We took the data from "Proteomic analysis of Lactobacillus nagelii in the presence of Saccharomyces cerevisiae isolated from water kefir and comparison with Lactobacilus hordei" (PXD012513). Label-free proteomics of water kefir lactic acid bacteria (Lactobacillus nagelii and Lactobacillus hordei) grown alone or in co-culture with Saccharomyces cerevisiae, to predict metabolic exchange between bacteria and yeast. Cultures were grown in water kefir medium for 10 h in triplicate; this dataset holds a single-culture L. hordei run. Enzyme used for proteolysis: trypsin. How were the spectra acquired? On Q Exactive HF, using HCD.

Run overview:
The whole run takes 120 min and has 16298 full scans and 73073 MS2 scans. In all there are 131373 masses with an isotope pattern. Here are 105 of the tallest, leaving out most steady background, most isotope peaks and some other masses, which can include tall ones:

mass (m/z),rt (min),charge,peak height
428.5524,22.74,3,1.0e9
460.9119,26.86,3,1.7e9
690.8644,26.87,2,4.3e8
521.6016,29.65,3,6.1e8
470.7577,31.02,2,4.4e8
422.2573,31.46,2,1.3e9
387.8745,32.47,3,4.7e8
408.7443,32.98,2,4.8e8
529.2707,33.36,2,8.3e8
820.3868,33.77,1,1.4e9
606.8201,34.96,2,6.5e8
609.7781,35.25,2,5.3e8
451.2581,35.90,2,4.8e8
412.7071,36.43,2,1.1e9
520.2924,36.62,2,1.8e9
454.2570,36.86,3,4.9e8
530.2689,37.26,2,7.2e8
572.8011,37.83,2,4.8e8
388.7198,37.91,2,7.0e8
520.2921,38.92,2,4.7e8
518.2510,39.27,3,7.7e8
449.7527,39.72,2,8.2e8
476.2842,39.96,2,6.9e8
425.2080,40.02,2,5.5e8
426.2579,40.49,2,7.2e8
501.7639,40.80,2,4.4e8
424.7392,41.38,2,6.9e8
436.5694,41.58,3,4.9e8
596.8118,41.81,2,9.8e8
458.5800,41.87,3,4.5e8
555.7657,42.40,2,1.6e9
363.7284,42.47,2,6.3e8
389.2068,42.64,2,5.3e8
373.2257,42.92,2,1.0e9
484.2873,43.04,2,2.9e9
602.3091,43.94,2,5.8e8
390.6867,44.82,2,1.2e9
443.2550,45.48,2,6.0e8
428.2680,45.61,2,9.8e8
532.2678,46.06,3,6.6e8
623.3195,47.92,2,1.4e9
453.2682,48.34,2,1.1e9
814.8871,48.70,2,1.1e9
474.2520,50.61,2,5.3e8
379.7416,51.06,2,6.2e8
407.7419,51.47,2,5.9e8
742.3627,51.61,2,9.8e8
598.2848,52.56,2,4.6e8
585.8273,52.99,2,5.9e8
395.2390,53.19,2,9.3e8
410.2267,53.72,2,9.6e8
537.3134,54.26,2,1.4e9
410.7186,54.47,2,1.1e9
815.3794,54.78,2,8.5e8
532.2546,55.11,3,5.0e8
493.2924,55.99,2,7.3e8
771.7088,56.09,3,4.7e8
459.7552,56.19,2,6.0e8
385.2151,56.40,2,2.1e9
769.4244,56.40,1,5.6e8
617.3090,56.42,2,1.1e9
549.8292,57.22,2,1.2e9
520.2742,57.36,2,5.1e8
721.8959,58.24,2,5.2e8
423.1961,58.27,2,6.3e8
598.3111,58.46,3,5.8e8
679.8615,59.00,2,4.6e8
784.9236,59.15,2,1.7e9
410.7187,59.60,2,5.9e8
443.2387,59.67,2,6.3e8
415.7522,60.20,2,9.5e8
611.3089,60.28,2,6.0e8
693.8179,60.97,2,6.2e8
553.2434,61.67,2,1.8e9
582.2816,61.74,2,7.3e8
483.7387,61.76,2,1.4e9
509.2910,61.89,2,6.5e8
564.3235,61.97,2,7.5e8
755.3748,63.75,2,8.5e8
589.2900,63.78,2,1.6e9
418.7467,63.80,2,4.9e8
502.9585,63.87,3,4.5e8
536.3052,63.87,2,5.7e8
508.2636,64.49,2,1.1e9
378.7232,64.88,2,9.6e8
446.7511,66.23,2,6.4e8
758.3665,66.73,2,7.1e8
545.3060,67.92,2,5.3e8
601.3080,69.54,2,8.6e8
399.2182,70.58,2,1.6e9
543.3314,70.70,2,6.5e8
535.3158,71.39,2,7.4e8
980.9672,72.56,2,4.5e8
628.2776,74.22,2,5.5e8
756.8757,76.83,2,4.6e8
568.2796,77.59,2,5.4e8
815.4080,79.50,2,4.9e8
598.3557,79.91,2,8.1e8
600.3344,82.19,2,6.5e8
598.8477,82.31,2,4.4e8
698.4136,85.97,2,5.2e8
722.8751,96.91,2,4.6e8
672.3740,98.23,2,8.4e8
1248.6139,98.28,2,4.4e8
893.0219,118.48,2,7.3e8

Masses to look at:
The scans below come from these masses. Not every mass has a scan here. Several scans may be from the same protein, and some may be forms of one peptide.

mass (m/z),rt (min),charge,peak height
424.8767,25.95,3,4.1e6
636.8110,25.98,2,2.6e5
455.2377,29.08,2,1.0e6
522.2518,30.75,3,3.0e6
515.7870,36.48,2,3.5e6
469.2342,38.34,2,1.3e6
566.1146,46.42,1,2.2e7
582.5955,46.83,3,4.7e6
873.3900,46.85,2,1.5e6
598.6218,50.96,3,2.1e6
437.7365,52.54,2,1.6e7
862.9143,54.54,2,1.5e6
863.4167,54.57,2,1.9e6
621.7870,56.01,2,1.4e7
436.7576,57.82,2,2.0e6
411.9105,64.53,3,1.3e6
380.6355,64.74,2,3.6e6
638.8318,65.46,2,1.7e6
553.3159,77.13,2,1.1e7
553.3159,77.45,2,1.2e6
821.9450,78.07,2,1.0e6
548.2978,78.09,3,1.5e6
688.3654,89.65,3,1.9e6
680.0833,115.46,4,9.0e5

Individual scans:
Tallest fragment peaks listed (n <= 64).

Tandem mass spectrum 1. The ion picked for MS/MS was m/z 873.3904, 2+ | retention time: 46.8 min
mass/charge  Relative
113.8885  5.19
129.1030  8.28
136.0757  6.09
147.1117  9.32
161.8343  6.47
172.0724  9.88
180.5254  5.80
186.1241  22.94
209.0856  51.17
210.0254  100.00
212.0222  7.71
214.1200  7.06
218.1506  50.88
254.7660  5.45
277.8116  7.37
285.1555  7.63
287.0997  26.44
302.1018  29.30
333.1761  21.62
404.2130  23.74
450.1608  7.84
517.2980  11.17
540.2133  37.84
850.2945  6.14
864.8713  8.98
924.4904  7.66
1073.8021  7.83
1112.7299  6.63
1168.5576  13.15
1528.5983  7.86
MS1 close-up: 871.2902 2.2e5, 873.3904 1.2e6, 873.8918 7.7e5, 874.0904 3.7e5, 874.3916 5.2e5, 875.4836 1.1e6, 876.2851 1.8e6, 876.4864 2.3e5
Matched peaks:
147.1117	y(1)
218.1506	y(2)
333.1761	y(3)
404.2130	y(4)
517.2980	y(5)
924.4904	y(9)
1168.5576	y(11)
172.0724	b(2)
287.0997	b(3)
450.1608	b(4)
129.1030	y(1)-H2O
864.8713	precursor-NH3++
136.0757	imm. Y
Leading candidate: NGDYQEDGHNVLADAK
Match confidence: 99%

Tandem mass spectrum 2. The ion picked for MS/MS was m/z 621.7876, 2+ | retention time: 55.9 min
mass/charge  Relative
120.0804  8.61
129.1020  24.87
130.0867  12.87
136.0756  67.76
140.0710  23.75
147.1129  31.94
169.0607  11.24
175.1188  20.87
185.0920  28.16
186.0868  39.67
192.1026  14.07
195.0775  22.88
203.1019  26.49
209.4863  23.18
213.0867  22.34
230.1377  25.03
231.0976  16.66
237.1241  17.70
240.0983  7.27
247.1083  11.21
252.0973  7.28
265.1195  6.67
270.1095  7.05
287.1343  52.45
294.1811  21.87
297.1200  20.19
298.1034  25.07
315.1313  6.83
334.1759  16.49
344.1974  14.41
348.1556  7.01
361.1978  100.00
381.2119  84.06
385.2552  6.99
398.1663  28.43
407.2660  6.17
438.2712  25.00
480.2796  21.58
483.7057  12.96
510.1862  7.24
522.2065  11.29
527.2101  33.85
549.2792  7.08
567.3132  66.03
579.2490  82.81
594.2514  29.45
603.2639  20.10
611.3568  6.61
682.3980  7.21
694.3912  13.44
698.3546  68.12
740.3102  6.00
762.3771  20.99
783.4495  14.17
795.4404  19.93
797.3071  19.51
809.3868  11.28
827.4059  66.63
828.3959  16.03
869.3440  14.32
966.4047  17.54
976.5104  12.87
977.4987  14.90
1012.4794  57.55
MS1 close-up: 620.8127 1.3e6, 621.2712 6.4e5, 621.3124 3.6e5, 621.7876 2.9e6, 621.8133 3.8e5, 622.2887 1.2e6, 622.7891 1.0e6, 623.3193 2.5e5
Matched peaks:
147.1129	y(1)
294.1811	y(2)
381.2119	y(3)
480.2796	y(4)
567.3132	y(5)
698.3546	y(6)
1012.4794	y(9)
231.0976	b(2)
129.1020	y(1)-H2O
130.0867	y(1)-NH3
809.3868	y(7)-H2O
213.0867	b(2)-H2O
270.1095	b(3)-H2O
398.1663	b(4)-H2O
527.2101	b(5)-H2O
203.1019	a(2)
287.1343	int. TGQ
297.1200	int. GQE-H2O
315.1313	int. GQE
334.1759	int. VSF
120.0804	imm. F
Leading candidate: ETGQEMSVSFK
Match confidence: 99%

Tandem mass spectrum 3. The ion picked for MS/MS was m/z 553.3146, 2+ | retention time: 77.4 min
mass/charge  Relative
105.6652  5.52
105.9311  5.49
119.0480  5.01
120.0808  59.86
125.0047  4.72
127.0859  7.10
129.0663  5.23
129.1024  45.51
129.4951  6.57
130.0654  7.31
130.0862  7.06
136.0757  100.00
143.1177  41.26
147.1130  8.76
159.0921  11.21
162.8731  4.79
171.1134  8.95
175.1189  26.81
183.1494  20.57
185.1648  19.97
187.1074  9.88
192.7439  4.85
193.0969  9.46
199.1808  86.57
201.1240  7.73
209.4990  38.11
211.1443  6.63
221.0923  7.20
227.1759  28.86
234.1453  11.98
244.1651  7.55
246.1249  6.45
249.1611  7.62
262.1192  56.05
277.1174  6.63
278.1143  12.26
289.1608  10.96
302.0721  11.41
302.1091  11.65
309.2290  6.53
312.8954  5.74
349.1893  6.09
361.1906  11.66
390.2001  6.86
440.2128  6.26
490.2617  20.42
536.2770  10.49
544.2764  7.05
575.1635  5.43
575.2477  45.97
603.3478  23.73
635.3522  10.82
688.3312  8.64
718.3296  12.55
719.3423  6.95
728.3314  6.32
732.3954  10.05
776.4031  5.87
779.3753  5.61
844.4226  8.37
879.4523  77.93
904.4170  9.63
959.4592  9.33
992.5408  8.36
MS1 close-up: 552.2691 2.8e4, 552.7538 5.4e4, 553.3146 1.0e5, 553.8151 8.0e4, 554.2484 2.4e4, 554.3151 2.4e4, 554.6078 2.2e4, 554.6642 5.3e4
Matched peaks:
147.1130	y(1)
490.2617	y(5)
603.3478	y(6)
732.3954	y(7)
879.4523	y(8)
992.5408	y(9)
227.1759	b(2)
129.1024	y(1)-H2O
130.0862	y(1)-NH3
199.1808	a(2)
390.2001	int. IFE
120.0808	imm. F
Leading candidate: IIFELGGTQK
Match confidence: 99%

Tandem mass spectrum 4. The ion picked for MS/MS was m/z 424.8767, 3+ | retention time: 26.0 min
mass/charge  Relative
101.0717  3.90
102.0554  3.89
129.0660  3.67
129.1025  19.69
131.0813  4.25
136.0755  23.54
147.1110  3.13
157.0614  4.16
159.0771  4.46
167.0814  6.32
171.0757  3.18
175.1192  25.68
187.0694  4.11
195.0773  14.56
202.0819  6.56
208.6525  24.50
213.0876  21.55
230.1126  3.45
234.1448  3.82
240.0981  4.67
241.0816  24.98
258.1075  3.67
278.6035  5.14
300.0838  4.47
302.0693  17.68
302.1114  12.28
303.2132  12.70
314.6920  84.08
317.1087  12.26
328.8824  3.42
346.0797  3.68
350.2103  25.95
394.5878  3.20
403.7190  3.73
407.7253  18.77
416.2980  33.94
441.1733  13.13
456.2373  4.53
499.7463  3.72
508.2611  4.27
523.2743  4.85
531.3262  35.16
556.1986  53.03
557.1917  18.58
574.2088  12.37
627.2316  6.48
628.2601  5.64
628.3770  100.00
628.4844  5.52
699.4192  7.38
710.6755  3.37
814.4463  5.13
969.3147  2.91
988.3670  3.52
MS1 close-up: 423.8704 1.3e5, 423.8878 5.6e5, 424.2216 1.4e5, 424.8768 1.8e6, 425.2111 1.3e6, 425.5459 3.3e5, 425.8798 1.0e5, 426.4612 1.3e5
Matched peaks:
175.1192	y(1)
303.2132	y(2)
416.2980	y(3)
208.6525	y(3)++
531.3262	y(4)
628.3770	y(5)
314.6920	y(5)++
699.4192	y(6)
350.2103	y(6)++
814.4463	y(7)
407.7253	y(7)++
508.2611	y(9)++
258.1075	b(2)
574.2088	b(5)
456.2373	y(8)-NH3++
499.7463	y(9)-NH3++
240.0981	b(2)-H2O
241.0816	b(2)-NH3
441.1733	b(4)-H2O
556.1986	b(5)-H2O
627.2316	b(6)-H2O
101.0717	a(1)
230.1126	a(2)
159.0771	int. DA-CO
187.0694	int. DA
202.0819	int. SN
213.0876	int. PD
317.1087	int. SND
102.0554	imm. E
Leading candidate: QESNDAPDLKR
Match confidence: 99%

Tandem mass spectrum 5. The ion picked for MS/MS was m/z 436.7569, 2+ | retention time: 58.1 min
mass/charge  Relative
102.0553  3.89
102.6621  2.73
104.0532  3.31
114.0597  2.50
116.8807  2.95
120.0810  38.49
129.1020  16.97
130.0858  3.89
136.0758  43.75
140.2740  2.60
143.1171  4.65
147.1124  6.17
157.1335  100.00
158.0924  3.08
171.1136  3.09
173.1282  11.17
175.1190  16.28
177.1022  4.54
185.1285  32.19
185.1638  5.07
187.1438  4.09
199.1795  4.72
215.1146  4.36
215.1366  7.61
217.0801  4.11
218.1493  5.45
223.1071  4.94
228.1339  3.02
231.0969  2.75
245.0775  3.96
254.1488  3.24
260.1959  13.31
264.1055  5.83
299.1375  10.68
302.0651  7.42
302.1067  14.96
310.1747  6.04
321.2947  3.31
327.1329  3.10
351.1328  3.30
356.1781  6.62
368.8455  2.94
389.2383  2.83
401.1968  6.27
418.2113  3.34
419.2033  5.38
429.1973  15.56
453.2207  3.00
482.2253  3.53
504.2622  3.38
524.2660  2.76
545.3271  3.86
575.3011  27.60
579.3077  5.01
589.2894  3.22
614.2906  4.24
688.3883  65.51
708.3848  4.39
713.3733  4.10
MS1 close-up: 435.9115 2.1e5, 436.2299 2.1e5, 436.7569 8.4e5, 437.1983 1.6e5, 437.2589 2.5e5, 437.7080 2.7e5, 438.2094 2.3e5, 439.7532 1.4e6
Matched peaks:
147.1124	y(1)
260.1959	y(2)
389.2383	y(3)
504.2622	y(4)
575.3011	y(5)
688.3883	y(6)
185.1285	b(2)
129.1020	y(1)-H2O
130.0858	y(1)-NH3
708.3848	b(7)-H2O
157.1335	a(2)
217.0801	int. DE-CO
245.0775	int. DE
429.1973	int. LADE
102.0553	imm. E
Leading candidate: AILADEIK
Match confidence: 99%

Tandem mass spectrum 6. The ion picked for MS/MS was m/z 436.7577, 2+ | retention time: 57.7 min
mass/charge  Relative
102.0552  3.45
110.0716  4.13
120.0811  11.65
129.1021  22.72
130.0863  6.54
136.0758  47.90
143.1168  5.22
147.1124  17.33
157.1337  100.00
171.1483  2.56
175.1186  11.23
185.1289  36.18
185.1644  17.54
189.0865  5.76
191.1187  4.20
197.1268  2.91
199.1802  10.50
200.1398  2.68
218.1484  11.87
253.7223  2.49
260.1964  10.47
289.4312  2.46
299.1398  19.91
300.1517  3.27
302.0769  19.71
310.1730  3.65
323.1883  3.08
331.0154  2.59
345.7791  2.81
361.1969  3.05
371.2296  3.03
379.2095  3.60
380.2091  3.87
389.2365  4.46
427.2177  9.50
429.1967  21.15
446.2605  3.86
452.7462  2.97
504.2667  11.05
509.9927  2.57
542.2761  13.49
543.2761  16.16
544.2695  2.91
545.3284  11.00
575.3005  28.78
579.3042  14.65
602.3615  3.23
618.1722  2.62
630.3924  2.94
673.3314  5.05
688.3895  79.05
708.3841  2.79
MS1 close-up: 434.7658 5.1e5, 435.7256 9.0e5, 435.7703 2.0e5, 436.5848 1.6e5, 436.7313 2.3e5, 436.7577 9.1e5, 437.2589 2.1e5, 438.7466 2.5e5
Same precursor as scan 5 and at about the same time. Recurring here: that scan's b(2), y(1), y(2), y(3), y(4), y(5) and y(6).
Matched peaks:
147.1124	y(1)
260.1964	y(2)
389.2365	y(3)
504.2667	y(4)
575.3005	y(5)
688.3895	y(6)
185.1289	b(2)
129.1021	y(1)-H2O
130.0863	y(1)-NH3
371.2296	y(3)-H2O
708.3841	b(7)-H2O
157.1337	a(2)
429.1967	int. LADE
102.0552	imm. E
Leading candidate: AILADEIK
Match confidence: 99%

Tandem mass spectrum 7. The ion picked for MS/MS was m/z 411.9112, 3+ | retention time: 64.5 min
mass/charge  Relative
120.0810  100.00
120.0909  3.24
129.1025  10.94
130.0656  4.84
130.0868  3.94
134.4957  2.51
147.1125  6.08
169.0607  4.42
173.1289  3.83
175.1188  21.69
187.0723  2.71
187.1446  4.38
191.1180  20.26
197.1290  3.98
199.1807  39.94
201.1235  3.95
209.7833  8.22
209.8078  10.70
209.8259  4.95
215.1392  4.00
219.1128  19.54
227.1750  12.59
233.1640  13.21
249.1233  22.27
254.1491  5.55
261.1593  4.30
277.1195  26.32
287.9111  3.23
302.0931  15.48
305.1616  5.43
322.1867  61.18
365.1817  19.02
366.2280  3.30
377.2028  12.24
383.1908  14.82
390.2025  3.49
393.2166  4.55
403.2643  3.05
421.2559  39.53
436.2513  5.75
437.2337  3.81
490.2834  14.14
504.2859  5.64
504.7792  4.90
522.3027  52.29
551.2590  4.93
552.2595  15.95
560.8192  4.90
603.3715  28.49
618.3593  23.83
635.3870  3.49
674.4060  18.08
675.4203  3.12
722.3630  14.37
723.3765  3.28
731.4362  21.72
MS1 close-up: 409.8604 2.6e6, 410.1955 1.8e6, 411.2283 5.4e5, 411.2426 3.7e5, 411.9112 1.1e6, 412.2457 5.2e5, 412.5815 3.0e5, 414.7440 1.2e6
Relative to scan 3, the neutral mass is about 128.10 Da heavier. Shared peaks include scan 3's b(2) and y(1). Shifted by that mass: that scan's y(5) to 618.3593 (y(6) here), y(6) to 731.4362 (y(7) here).
Matched peaks:
147.1125	y(1)
403.2643	y(3)
618.3593	y(6)
731.4362	y(7)
366.2280	y(7)++
504.2859	y(9)++
560.8192	y(10)++
227.1750	b(2)
129.1025	y(1)-H2O
130.0868	y(1)-NH3
199.1807	a(2)
390.2025	int. IFE
120.0810	imm. F
Leading candidate: IIFELGGTQKK
Match confidence: 99%
Another precursor seems to contribute: FAILTEK, 2+, precursor 411.24. Ions: b(2) 219.1128, y(3) 377.2028, y(4) 490.2834, y(5) 603.3715, y(6) 674.4060

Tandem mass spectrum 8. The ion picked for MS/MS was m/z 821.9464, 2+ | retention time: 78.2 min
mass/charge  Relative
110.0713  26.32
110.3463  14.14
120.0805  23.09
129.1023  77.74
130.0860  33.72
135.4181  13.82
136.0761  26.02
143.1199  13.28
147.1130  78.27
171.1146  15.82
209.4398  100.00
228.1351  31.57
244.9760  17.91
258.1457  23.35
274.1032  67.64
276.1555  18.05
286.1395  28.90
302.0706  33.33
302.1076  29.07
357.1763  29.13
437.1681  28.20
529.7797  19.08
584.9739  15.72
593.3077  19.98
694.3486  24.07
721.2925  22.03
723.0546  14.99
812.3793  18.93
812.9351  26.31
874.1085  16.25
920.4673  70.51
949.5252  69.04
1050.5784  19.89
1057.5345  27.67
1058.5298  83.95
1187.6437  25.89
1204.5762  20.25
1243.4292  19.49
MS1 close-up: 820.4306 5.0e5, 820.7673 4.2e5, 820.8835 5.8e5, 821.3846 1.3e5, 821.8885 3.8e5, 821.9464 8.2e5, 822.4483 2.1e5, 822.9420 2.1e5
Matched peaks:
147.1130	y(1)
949.5252	y(9)
1050.5784	y(10)
1187.6437	y(11)
286.1395	b(3)
357.1763	b(4)
593.3077	b(6)
694.3486	b(7)
129.1023	y(1)-H2O
130.0860	y(1)-NH3
258.1457	a(3)
812.9351	precursor-H2O++
110.0713	imm. H
136.0761	imm. Y
Leading candidate: DGLAVHTPYAGISLTK
Match confidence: 90%

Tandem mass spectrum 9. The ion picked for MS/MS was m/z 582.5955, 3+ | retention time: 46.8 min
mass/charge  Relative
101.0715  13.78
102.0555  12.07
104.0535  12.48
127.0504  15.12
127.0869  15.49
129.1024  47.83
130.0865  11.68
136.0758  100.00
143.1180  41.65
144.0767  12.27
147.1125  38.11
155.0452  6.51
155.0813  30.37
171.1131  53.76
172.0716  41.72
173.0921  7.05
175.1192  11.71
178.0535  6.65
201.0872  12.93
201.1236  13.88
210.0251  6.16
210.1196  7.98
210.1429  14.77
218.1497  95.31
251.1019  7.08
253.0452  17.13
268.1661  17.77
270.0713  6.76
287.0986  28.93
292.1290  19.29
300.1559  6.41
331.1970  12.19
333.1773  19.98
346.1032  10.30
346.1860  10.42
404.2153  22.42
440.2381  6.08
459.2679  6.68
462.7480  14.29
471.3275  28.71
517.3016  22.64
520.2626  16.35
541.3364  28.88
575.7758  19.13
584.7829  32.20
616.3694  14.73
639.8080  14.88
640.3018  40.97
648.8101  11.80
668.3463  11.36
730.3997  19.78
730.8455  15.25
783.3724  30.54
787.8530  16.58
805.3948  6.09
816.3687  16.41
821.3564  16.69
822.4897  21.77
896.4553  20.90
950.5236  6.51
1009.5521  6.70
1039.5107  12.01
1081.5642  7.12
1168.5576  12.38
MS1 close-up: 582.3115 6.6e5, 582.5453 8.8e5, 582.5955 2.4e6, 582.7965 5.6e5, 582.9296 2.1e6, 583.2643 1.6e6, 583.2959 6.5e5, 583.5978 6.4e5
The same neutral mass as scan 1, at another charge and at about the same time. The peaks in common include that scan's b(2), b(3), y(1), y(2), y(3), y(4), y(5) and y(11).
Matched peaks:
147.1125	y(1)
218.1497	y(2)
333.1773	y(3)
404.2153	y(4)
517.3016	y(5)
616.3694	y(6)
730.3997	y(7)
462.7480	y(9)++
1039.5107	y(10)
520.2626	y(10)++
1168.5576	y(11)
584.7829	y(11)++
648.8101	y(12)++
787.8530	y(14)++
816.3687	y(15)++
172.0716	b(2)
287.0986	b(3)
129.1024	y(1)-H2O
130.0865	y(1)-NH3
201.1236	y(2)-NH3
575.7758	y(11)-H2O++
639.8080	y(12)-H2O++
640.3018	y(12)-NH3++
155.0452	b(2)-NH3
270.0713	b(3)-NH3
144.0767	a(2)
292.1290	int. YQ
300.1559	int. LAD
101.0715	imm. Q
102.0555	imm. E
136.0758	imm. Y
Leading candidate: NGDYQEDGHNVLADAK
Match confidence: 99%

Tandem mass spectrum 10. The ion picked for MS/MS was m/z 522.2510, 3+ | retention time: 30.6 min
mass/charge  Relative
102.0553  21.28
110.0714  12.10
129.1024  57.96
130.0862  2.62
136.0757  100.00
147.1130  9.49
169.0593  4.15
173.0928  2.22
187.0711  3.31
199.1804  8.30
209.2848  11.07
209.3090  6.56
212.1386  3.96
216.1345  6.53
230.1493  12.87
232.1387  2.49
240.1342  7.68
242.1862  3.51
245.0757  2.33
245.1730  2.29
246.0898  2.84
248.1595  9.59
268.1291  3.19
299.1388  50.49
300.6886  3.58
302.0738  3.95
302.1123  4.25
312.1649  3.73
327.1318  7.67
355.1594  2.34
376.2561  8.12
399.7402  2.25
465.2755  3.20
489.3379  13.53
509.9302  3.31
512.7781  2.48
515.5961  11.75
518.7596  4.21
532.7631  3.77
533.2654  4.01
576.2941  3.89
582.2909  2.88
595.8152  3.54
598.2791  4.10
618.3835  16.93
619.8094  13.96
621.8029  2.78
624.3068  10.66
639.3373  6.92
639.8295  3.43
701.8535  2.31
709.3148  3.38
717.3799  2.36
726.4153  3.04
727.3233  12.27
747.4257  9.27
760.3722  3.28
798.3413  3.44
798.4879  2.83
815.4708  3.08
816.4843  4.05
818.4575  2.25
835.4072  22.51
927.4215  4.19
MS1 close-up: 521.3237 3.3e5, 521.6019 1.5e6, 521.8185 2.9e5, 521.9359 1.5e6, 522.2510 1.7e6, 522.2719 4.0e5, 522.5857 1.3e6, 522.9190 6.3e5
Matched peaks: nothing assigned
Leading candidate: unassigned
Part of the spectrum fits: EGVSKDEAEEIKTK, 3+, precursor 521.60. Ions: y(1) 147.1130, b(2) 187.0711, y(2) 248.1595, y(3) 376.2561, y(4) 489.3379, y(5) 618.3835, y(6) 747.4257, y(7) 818.4575

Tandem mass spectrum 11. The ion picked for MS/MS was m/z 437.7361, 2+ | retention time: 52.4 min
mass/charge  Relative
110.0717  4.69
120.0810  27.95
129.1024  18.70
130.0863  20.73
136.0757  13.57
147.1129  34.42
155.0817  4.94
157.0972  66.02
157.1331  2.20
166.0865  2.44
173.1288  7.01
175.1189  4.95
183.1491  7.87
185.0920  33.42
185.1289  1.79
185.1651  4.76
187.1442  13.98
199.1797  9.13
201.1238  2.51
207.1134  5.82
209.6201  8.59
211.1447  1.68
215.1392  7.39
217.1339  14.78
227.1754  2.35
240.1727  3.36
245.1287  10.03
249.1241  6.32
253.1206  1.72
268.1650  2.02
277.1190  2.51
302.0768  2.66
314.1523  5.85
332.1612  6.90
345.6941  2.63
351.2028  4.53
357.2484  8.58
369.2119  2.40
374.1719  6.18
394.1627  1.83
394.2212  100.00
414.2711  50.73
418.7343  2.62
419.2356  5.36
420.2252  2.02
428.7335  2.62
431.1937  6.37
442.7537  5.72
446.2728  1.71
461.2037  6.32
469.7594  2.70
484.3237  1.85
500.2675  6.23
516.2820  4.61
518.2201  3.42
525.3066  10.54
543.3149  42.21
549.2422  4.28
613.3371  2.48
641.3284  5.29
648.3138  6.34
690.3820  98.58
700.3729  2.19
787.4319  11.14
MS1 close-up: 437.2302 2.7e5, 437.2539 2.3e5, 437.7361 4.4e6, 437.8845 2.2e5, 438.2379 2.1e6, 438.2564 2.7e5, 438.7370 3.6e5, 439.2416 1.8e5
Matched peaks:
147.1129	y(1)
357.2484	y(3)
414.2711	y(4)
543.3149	y(5)
690.3820	y(6)
345.6941	y(6)++
787.4319	y(7)
394.2212	y(7)++
185.0920	b(2)
332.1612	b(3)
461.2037	b(4)
518.2201	b(5)
129.1024	y(1)-H2O
130.0863	y(1)-NH3
525.3066	y(5)-H2O
314.1523	b(3)-H2O
157.0972	a(2)
428.7335	precursor-H2O++
155.0817	int. GP
183.1491	int. PI-CO
211.1447	int. PI
217.1339	int. PF-CO
245.1287	int. PF
249.1241	int. FE-CO
268.1650	int. GPI
277.1190	int. FE
374.1719	int. PFE
431.1937	int. PFEG
641.3284	int. PFEGPI
120.0810	imm. F
Leading candidate: SPFEGPIK
Match confidence: 99%

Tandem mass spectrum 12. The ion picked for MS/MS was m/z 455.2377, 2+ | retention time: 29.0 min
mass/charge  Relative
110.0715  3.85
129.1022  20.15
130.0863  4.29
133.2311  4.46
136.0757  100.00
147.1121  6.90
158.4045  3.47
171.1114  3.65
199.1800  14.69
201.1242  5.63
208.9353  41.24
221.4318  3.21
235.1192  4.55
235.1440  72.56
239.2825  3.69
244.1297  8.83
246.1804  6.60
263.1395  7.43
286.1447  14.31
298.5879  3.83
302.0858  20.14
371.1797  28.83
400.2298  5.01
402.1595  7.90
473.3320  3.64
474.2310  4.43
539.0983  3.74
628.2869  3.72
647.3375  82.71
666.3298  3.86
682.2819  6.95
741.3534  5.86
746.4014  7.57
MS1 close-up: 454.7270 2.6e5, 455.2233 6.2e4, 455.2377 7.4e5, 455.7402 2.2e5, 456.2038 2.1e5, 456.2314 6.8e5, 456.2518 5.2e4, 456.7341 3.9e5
Matched peaks:
147.1121	y(1)
246.1804	y(2)
647.3375	y(6)
746.4014	y(7)
263.1395	b(2)
129.1022	y(1)-H2O
130.0863	y(1)-NH3
235.1440	a(2)
402.1595	int. SANE
136.0757	imm. Y
Leading candidate: YVSANEVK
Match confidence: 70%
Runners-up: other (confidence 30%)

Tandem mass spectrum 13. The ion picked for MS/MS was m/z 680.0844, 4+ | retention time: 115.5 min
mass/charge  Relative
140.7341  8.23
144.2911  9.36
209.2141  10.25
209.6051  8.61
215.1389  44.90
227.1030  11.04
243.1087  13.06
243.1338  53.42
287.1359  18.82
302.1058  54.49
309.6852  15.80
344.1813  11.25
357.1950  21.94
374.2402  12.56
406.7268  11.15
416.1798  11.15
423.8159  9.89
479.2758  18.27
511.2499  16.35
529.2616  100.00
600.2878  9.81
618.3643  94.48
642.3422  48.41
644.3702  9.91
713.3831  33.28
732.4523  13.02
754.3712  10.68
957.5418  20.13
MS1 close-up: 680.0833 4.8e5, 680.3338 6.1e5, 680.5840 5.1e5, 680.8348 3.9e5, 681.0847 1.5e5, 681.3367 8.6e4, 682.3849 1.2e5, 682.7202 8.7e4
Matched peaks: nothing assigned
Leading candidate: unassigned

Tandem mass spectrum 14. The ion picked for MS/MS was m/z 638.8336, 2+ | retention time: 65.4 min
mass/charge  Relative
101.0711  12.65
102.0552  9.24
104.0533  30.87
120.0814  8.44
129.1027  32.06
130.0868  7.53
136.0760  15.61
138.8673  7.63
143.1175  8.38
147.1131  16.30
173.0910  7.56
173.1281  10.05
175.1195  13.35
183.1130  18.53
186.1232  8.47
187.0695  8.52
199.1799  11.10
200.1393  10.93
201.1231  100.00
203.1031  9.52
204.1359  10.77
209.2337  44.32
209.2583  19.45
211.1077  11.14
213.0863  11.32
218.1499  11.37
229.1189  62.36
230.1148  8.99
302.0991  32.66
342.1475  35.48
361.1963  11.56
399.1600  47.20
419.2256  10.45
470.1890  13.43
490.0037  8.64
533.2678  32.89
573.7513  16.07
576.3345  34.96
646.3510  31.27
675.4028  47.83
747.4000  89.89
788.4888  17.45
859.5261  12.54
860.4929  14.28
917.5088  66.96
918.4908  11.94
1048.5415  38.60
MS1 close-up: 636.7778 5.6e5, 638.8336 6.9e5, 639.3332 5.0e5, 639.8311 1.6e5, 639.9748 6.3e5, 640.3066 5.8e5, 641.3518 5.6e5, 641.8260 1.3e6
Matched peaks:
147.1131	y(1)
204.1359	y(2)
419.2256	y(4)
533.2678	y(5)
646.3510	y(6)
747.4000	y(7)
860.4929	y(8)
917.5088	y(9)
1048.5415	y(10)
229.1189	b(2)
129.1027	y(1)-H2O
130.0868	y(1)-NH3
186.1232	y(2)-H2O
211.1077	b(2)-H2O
342.1475	b(3)-H2O
102.0552	a(1)
201.1231	a(2)
101.0711	imm. Q
104.0533	imm. M
Leading candidate: EVMGLTLNSQGK
Match confidence: 99%

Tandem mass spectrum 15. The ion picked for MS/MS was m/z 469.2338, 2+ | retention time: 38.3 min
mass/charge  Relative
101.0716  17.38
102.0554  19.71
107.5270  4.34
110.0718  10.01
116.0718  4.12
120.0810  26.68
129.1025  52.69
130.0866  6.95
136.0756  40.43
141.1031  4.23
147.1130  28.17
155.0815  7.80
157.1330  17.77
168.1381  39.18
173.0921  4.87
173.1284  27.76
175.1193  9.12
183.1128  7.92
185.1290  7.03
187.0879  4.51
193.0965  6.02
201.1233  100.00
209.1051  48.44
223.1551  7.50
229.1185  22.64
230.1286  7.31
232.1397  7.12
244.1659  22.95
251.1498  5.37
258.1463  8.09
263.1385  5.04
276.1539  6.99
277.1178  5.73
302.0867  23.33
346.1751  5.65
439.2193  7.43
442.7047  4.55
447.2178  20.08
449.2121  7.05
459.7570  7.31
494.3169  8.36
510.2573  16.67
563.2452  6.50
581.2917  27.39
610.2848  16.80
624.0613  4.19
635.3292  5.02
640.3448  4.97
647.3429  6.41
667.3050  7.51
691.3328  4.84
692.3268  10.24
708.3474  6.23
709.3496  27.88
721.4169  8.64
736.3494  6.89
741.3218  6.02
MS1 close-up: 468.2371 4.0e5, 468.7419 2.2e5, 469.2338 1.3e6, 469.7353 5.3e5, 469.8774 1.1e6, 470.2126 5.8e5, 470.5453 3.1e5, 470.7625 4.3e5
Matched peaks:
147.1130	y(1)
276.1539	y(2)
439.2193	y(3)
510.2573	y(4)
581.2917	y(5)
709.3496	y(6)
229.1185	b(2)
129.1025	y(1)-H2O
130.0866	y(1)-NH3
258.1463	y(2)-H2O
691.3328	y(6)-H2O
692.3268	y(6)-NH3
346.1751	y(6)-H2O++
201.1233	a(2)
101.0716	imm. Q
102.0554	imm. E
136.0756	imm. Y
Leading candidate: DLQAAYEK
Match confidence: 99%
Another precursor seems to contribute: HIDTAEMYGNEK, 3+, precursor 469.88. Ions: b(2) 251.1498, y(4) 447.2178, y(5) 610.2848, b(6) 667.3050, y(6) 741.3218

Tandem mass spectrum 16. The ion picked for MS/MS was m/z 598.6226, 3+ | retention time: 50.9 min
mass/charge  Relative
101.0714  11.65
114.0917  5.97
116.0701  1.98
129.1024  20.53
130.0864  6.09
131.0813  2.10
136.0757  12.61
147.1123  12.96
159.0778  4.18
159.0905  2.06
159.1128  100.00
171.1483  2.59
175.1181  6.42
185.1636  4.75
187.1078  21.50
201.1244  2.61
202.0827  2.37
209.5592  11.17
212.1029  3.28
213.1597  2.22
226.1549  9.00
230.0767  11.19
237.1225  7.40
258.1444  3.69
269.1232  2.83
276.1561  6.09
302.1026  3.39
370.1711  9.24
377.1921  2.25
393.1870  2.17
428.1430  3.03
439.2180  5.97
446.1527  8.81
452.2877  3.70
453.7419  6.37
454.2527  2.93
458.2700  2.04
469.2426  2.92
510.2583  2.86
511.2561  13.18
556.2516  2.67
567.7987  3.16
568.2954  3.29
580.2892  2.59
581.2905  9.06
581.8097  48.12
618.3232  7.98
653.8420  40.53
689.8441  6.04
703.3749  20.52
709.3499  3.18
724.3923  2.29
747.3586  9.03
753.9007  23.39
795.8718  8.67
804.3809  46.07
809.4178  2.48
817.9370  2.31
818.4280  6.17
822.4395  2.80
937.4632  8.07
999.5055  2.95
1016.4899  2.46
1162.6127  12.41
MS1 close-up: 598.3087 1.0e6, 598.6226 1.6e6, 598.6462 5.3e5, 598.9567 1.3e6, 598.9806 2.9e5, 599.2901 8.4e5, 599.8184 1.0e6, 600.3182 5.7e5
Compared with scan 15, the neutral mass is about 856.39 Da heavier. The peaks in common include that scan's y(1), y(2), y(3), y(4), y(5) and y(6).
Matched peaks:
147.1123	y(1)
276.1561	y(2)
439.2180	y(3)
510.2583	y(4)
581.2905	y(5)
709.3499	y(6)
822.4395	y(7)
937.4632	y(8)
469.2426	y(8)++
1162.6127	y(10)
581.8097	y(10)++
689.8441	y(12)++
747.3586	y(13)++
804.3809	y(14)++
187.1078	b(2)
129.1024	y(1)-H2O
130.0864	y(1)-NH3
258.1444	y(2)-H2O
795.8718	y(14)-NH3++
159.1128	a(2)
202.0827	int. ND-CO
226.1549	int. PK
230.0767	int. ND
446.1527	int. NDTD
101.0714	imm. Q
136.0757	imm. Y
Leading candidate: SVNDTDPKDLQAAYEK
Match confidence: 99%

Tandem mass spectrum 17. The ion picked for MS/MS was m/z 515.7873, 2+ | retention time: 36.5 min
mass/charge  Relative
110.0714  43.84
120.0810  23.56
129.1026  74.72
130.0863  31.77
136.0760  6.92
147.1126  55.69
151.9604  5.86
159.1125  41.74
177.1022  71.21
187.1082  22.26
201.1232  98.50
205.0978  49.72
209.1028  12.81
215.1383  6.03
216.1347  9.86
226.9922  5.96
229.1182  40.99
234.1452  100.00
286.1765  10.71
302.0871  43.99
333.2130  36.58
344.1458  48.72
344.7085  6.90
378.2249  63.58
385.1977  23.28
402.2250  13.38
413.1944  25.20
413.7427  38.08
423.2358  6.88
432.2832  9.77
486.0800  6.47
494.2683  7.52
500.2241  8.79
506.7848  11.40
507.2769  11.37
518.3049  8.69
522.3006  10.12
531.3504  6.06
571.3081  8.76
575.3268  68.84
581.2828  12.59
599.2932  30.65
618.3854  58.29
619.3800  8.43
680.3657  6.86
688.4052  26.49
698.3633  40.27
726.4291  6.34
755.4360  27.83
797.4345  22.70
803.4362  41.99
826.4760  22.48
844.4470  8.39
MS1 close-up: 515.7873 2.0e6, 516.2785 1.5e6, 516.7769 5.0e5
Matched peaks:
147.1126	y(1)
234.1452	y(2)
618.3854	y(6)
755.4360	y(7)
378.2249	y(7)++
413.1944	b(3)
797.4345	b(7)
129.1026	y(1)-H2O
130.0863	y(1)-NH3
216.1347	y(2)-H2O
385.1977	a(3)
506.7848	precursor-H2O++
507.2769	precursor-NH3++
110.0714	imm. H
120.0810	imm. F
Leading candidate: QFHLTLGSK
Match confidence: 95%

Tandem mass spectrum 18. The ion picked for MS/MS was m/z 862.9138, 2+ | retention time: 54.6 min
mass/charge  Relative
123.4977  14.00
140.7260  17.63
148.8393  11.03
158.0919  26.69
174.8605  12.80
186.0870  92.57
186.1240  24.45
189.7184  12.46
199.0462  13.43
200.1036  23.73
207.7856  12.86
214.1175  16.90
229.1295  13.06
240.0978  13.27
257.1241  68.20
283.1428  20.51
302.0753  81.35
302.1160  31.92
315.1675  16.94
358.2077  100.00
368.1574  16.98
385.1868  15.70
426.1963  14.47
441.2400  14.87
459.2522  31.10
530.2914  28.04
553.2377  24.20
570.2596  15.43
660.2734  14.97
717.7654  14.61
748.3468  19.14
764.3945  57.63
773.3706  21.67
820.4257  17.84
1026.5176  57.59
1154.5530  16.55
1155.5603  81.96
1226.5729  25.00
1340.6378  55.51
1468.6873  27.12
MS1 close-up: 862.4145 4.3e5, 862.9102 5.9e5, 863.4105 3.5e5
Matched peaks:
358.2077	y(3)
459.2522	y(4)
530.2914	y(5)
764.3945	y(7)
1026.5176	y(9)
1155.5603	y(10)
1340.6378	y(12)
1468.6873	y(13)
186.0870	b(2)
257.1241	b(3)
385.1868	b(4)
570.2596	b(6)
441.2400	y(4)-H2O
240.0978	b(3)-NH3
368.1574	b(4)-NH3
553.2377	b(6)-NH3
158.0919	a(2)
229.1295	a(3)
200.1036	int. AQ
Leading candidate: NAAQNAEYVAYATPNK
Match confidence: 99%

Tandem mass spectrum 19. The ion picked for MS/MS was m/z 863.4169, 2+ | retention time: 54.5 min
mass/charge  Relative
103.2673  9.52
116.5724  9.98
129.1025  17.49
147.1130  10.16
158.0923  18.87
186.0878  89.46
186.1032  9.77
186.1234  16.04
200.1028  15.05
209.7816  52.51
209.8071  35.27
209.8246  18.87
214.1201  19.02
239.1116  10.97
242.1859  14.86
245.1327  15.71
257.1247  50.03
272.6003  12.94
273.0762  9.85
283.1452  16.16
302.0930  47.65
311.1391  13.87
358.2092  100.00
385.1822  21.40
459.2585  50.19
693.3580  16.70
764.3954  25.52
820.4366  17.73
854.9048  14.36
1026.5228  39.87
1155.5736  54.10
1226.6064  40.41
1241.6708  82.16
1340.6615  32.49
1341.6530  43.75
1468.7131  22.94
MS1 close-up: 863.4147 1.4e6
Matched peaks:
147.1130	y(1)
358.2092	y(3)
459.2585	y(4)
693.3580	y(6)
764.3954	y(7)
1026.5228	y(9)
1155.5736	y(10)
1226.6064	y(11)
1340.6615	y(12)
1468.7131	y(13)
186.0878	b(2)
257.1247	b(3)
385.1822	b(4)
129.1025	y(1)-H2O
239.1116	b(3)-H2O
158.0923	a(2)
200.1028	int. AQ
Leading candidate: NAAQNAEYVAYATPNK as its M+1 isotope
Match confidence: 99%

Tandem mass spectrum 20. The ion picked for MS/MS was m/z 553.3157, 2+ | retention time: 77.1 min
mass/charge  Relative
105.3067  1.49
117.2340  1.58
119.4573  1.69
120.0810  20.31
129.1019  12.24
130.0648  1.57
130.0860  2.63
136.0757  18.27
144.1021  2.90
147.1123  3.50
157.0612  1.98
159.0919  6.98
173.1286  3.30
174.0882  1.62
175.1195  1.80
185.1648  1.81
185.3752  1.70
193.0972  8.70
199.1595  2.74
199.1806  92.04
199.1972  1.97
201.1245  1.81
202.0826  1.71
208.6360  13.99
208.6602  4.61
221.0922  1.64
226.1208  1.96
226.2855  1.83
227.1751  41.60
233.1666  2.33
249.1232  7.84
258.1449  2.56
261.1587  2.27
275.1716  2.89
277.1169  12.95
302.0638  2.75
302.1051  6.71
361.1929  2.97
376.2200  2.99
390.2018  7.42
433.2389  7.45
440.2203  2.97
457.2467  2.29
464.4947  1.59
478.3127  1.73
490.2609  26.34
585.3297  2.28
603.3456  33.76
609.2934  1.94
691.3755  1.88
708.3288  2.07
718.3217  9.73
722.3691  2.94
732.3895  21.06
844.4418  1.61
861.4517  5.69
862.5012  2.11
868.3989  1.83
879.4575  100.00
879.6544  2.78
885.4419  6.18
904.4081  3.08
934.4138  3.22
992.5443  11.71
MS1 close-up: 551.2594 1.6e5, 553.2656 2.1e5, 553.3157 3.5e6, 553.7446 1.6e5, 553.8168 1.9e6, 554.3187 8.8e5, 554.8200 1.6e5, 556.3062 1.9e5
Same precursor as scan 3 and at about the same time. The peaks in common include that scan's b(2), y(1), y(5), y(6), y(7), y(8) and y(9).
Matched peaks:
147.1123	y(1)
275.1716	y(2)
376.2200	y(3)
433.2389	y(4)
490.2609	y(5)
603.3456	y(6)
732.3895	y(7)
879.4575	y(8)
992.5443	y(9)
227.1751	b(2)
129.1019	y(1)-H2O
130.0860	y(1)-NH3
258.1449	y(2)-NH3
585.3297	y(6)-H2O
861.4517	y(8)-H2O
199.1806	a(2)
233.1666	int. IF-CO
249.1232	int. FE-CO
261.1587	int. IF
277.1169	int. FE
390.2018	int. IFE
120.0810	imm. F
Leading candidate: IIFELGGTQK
Match confidence: 99%

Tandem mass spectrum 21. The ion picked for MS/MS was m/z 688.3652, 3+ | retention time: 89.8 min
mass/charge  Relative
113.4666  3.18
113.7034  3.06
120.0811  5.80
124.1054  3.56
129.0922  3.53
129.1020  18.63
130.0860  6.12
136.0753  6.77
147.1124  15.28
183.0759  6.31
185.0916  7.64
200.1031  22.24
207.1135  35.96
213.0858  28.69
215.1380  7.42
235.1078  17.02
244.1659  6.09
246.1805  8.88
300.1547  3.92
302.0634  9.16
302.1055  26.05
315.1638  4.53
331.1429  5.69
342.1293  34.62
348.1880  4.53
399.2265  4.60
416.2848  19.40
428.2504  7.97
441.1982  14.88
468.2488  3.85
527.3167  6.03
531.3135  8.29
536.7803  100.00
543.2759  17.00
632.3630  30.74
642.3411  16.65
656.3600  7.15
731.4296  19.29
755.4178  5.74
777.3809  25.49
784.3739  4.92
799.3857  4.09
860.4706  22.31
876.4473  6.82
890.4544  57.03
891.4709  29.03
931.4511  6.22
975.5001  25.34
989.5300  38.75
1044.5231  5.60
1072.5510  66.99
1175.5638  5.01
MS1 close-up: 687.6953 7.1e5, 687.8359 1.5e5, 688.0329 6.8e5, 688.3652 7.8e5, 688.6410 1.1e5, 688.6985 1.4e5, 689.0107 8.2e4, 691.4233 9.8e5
Matched peaks: nothing assigned
Leading candidate: unknown

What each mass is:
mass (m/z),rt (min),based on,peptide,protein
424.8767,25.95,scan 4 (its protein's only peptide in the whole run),QESNDAPDLKR,Amino acid permease (A0A3S6QMW8) (rests on one peptide)
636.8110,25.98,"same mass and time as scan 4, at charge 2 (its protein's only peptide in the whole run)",QESNDAPDLKR,Amino acid permease (A0A3S6QMW8) (rests on one peptide)
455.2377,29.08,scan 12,YVSANEVK (uncertain),"Spermidine/putrescine ABC transporter substrate-binding protein (A0A3S6QQI3), if the peptide is right"
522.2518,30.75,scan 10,no label,-
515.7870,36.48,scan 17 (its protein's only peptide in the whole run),QFHLTLGSK,Monooxygenase (A0A3Q8CUA5) (rests on one peptide)
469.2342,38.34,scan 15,DLQAAYEK,Spermidine/putrescine ABC transporter substrate-binding protein (A0A3S6QQI3)
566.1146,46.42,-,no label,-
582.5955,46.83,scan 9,NGDYQEDGHNVLADAK,Manganese transport regulator (A0A3Q8CWY6)
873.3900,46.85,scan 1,NGDYQEDGHNVLADAK,Manganese transport regulator (A0A3Q8CWY6)
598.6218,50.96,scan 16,SVNDTDPKDLQAAYEK,Spermidine/putrescine ABC transporter substrate-binding protein (A0A3S6QQI3)
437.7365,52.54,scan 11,SPFEGPIK,Manganese transport regulator (A0A3Q8CWY6)
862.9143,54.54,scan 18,NAAQNAEYVAYATPNK,Spermidine/putrescine ABC transporter substrate-binding protein (A0A3S6QQI3)
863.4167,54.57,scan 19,NAAQNAEYVAYATPNK as its M+1 isotope,Spermidine/putrescine ABC transporter substrate-binding protein (A0A3S6QQI3)
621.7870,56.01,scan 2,ETGQEMSVSFK,Manganese transport regulator (A0A3Q8CWY6)
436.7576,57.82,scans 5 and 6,AILADEIK,Spermidine/putrescine ABC transporter substrate-binding protein (A0A3S6QQI3)
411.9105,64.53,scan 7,IIFELGGTQKK,Manganese transport regulator (A0A3Q8CWY6)
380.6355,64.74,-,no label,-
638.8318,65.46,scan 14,EVMGLTLNSQGK,Spermidine/putrescine ABC transporter substrate-binding protein (A0A3S6QQI3)
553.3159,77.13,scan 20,IIFELGGTQK,Manganese transport regulator (A0A3Q8CWY6)
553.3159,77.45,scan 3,IIFELGGTQK,Manganese transport regulator (A0A3Q8CWY6)
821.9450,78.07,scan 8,DGLAVHTPYAGISLTK,Manganese transport regulator (A0A3Q8CWY6)
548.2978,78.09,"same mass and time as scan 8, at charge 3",DGLAVHTPYAGISLTK,Manganese transport regulator (A0A3Q8CWY6)
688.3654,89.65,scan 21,no label,-
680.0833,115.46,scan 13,no label,-

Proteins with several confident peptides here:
- Scans 1, 2, 3, 7, 8, 9, 11 and 20: 6 peptides of Manganese transport regulator (BSQ49_01355, A0A3Q8CWY6, Liquorilactobacillus hordei). These scans cover residues 11-21, 48-63, 133-148, 185-192 and 197-207 of its 215 residues.
- Scans 5, 6, 14, 15, 16, 18 and 19: 5 peptides of Spermidine/putrescine ABC transporter substrate-binding protein (BSQ49_09110, A0A3S6QQI3, Liquorilactobacillus hordei). These scans cover residues 179-206, 216-223 and 291-306 of its 356 residues. Scan 12 may belong here too.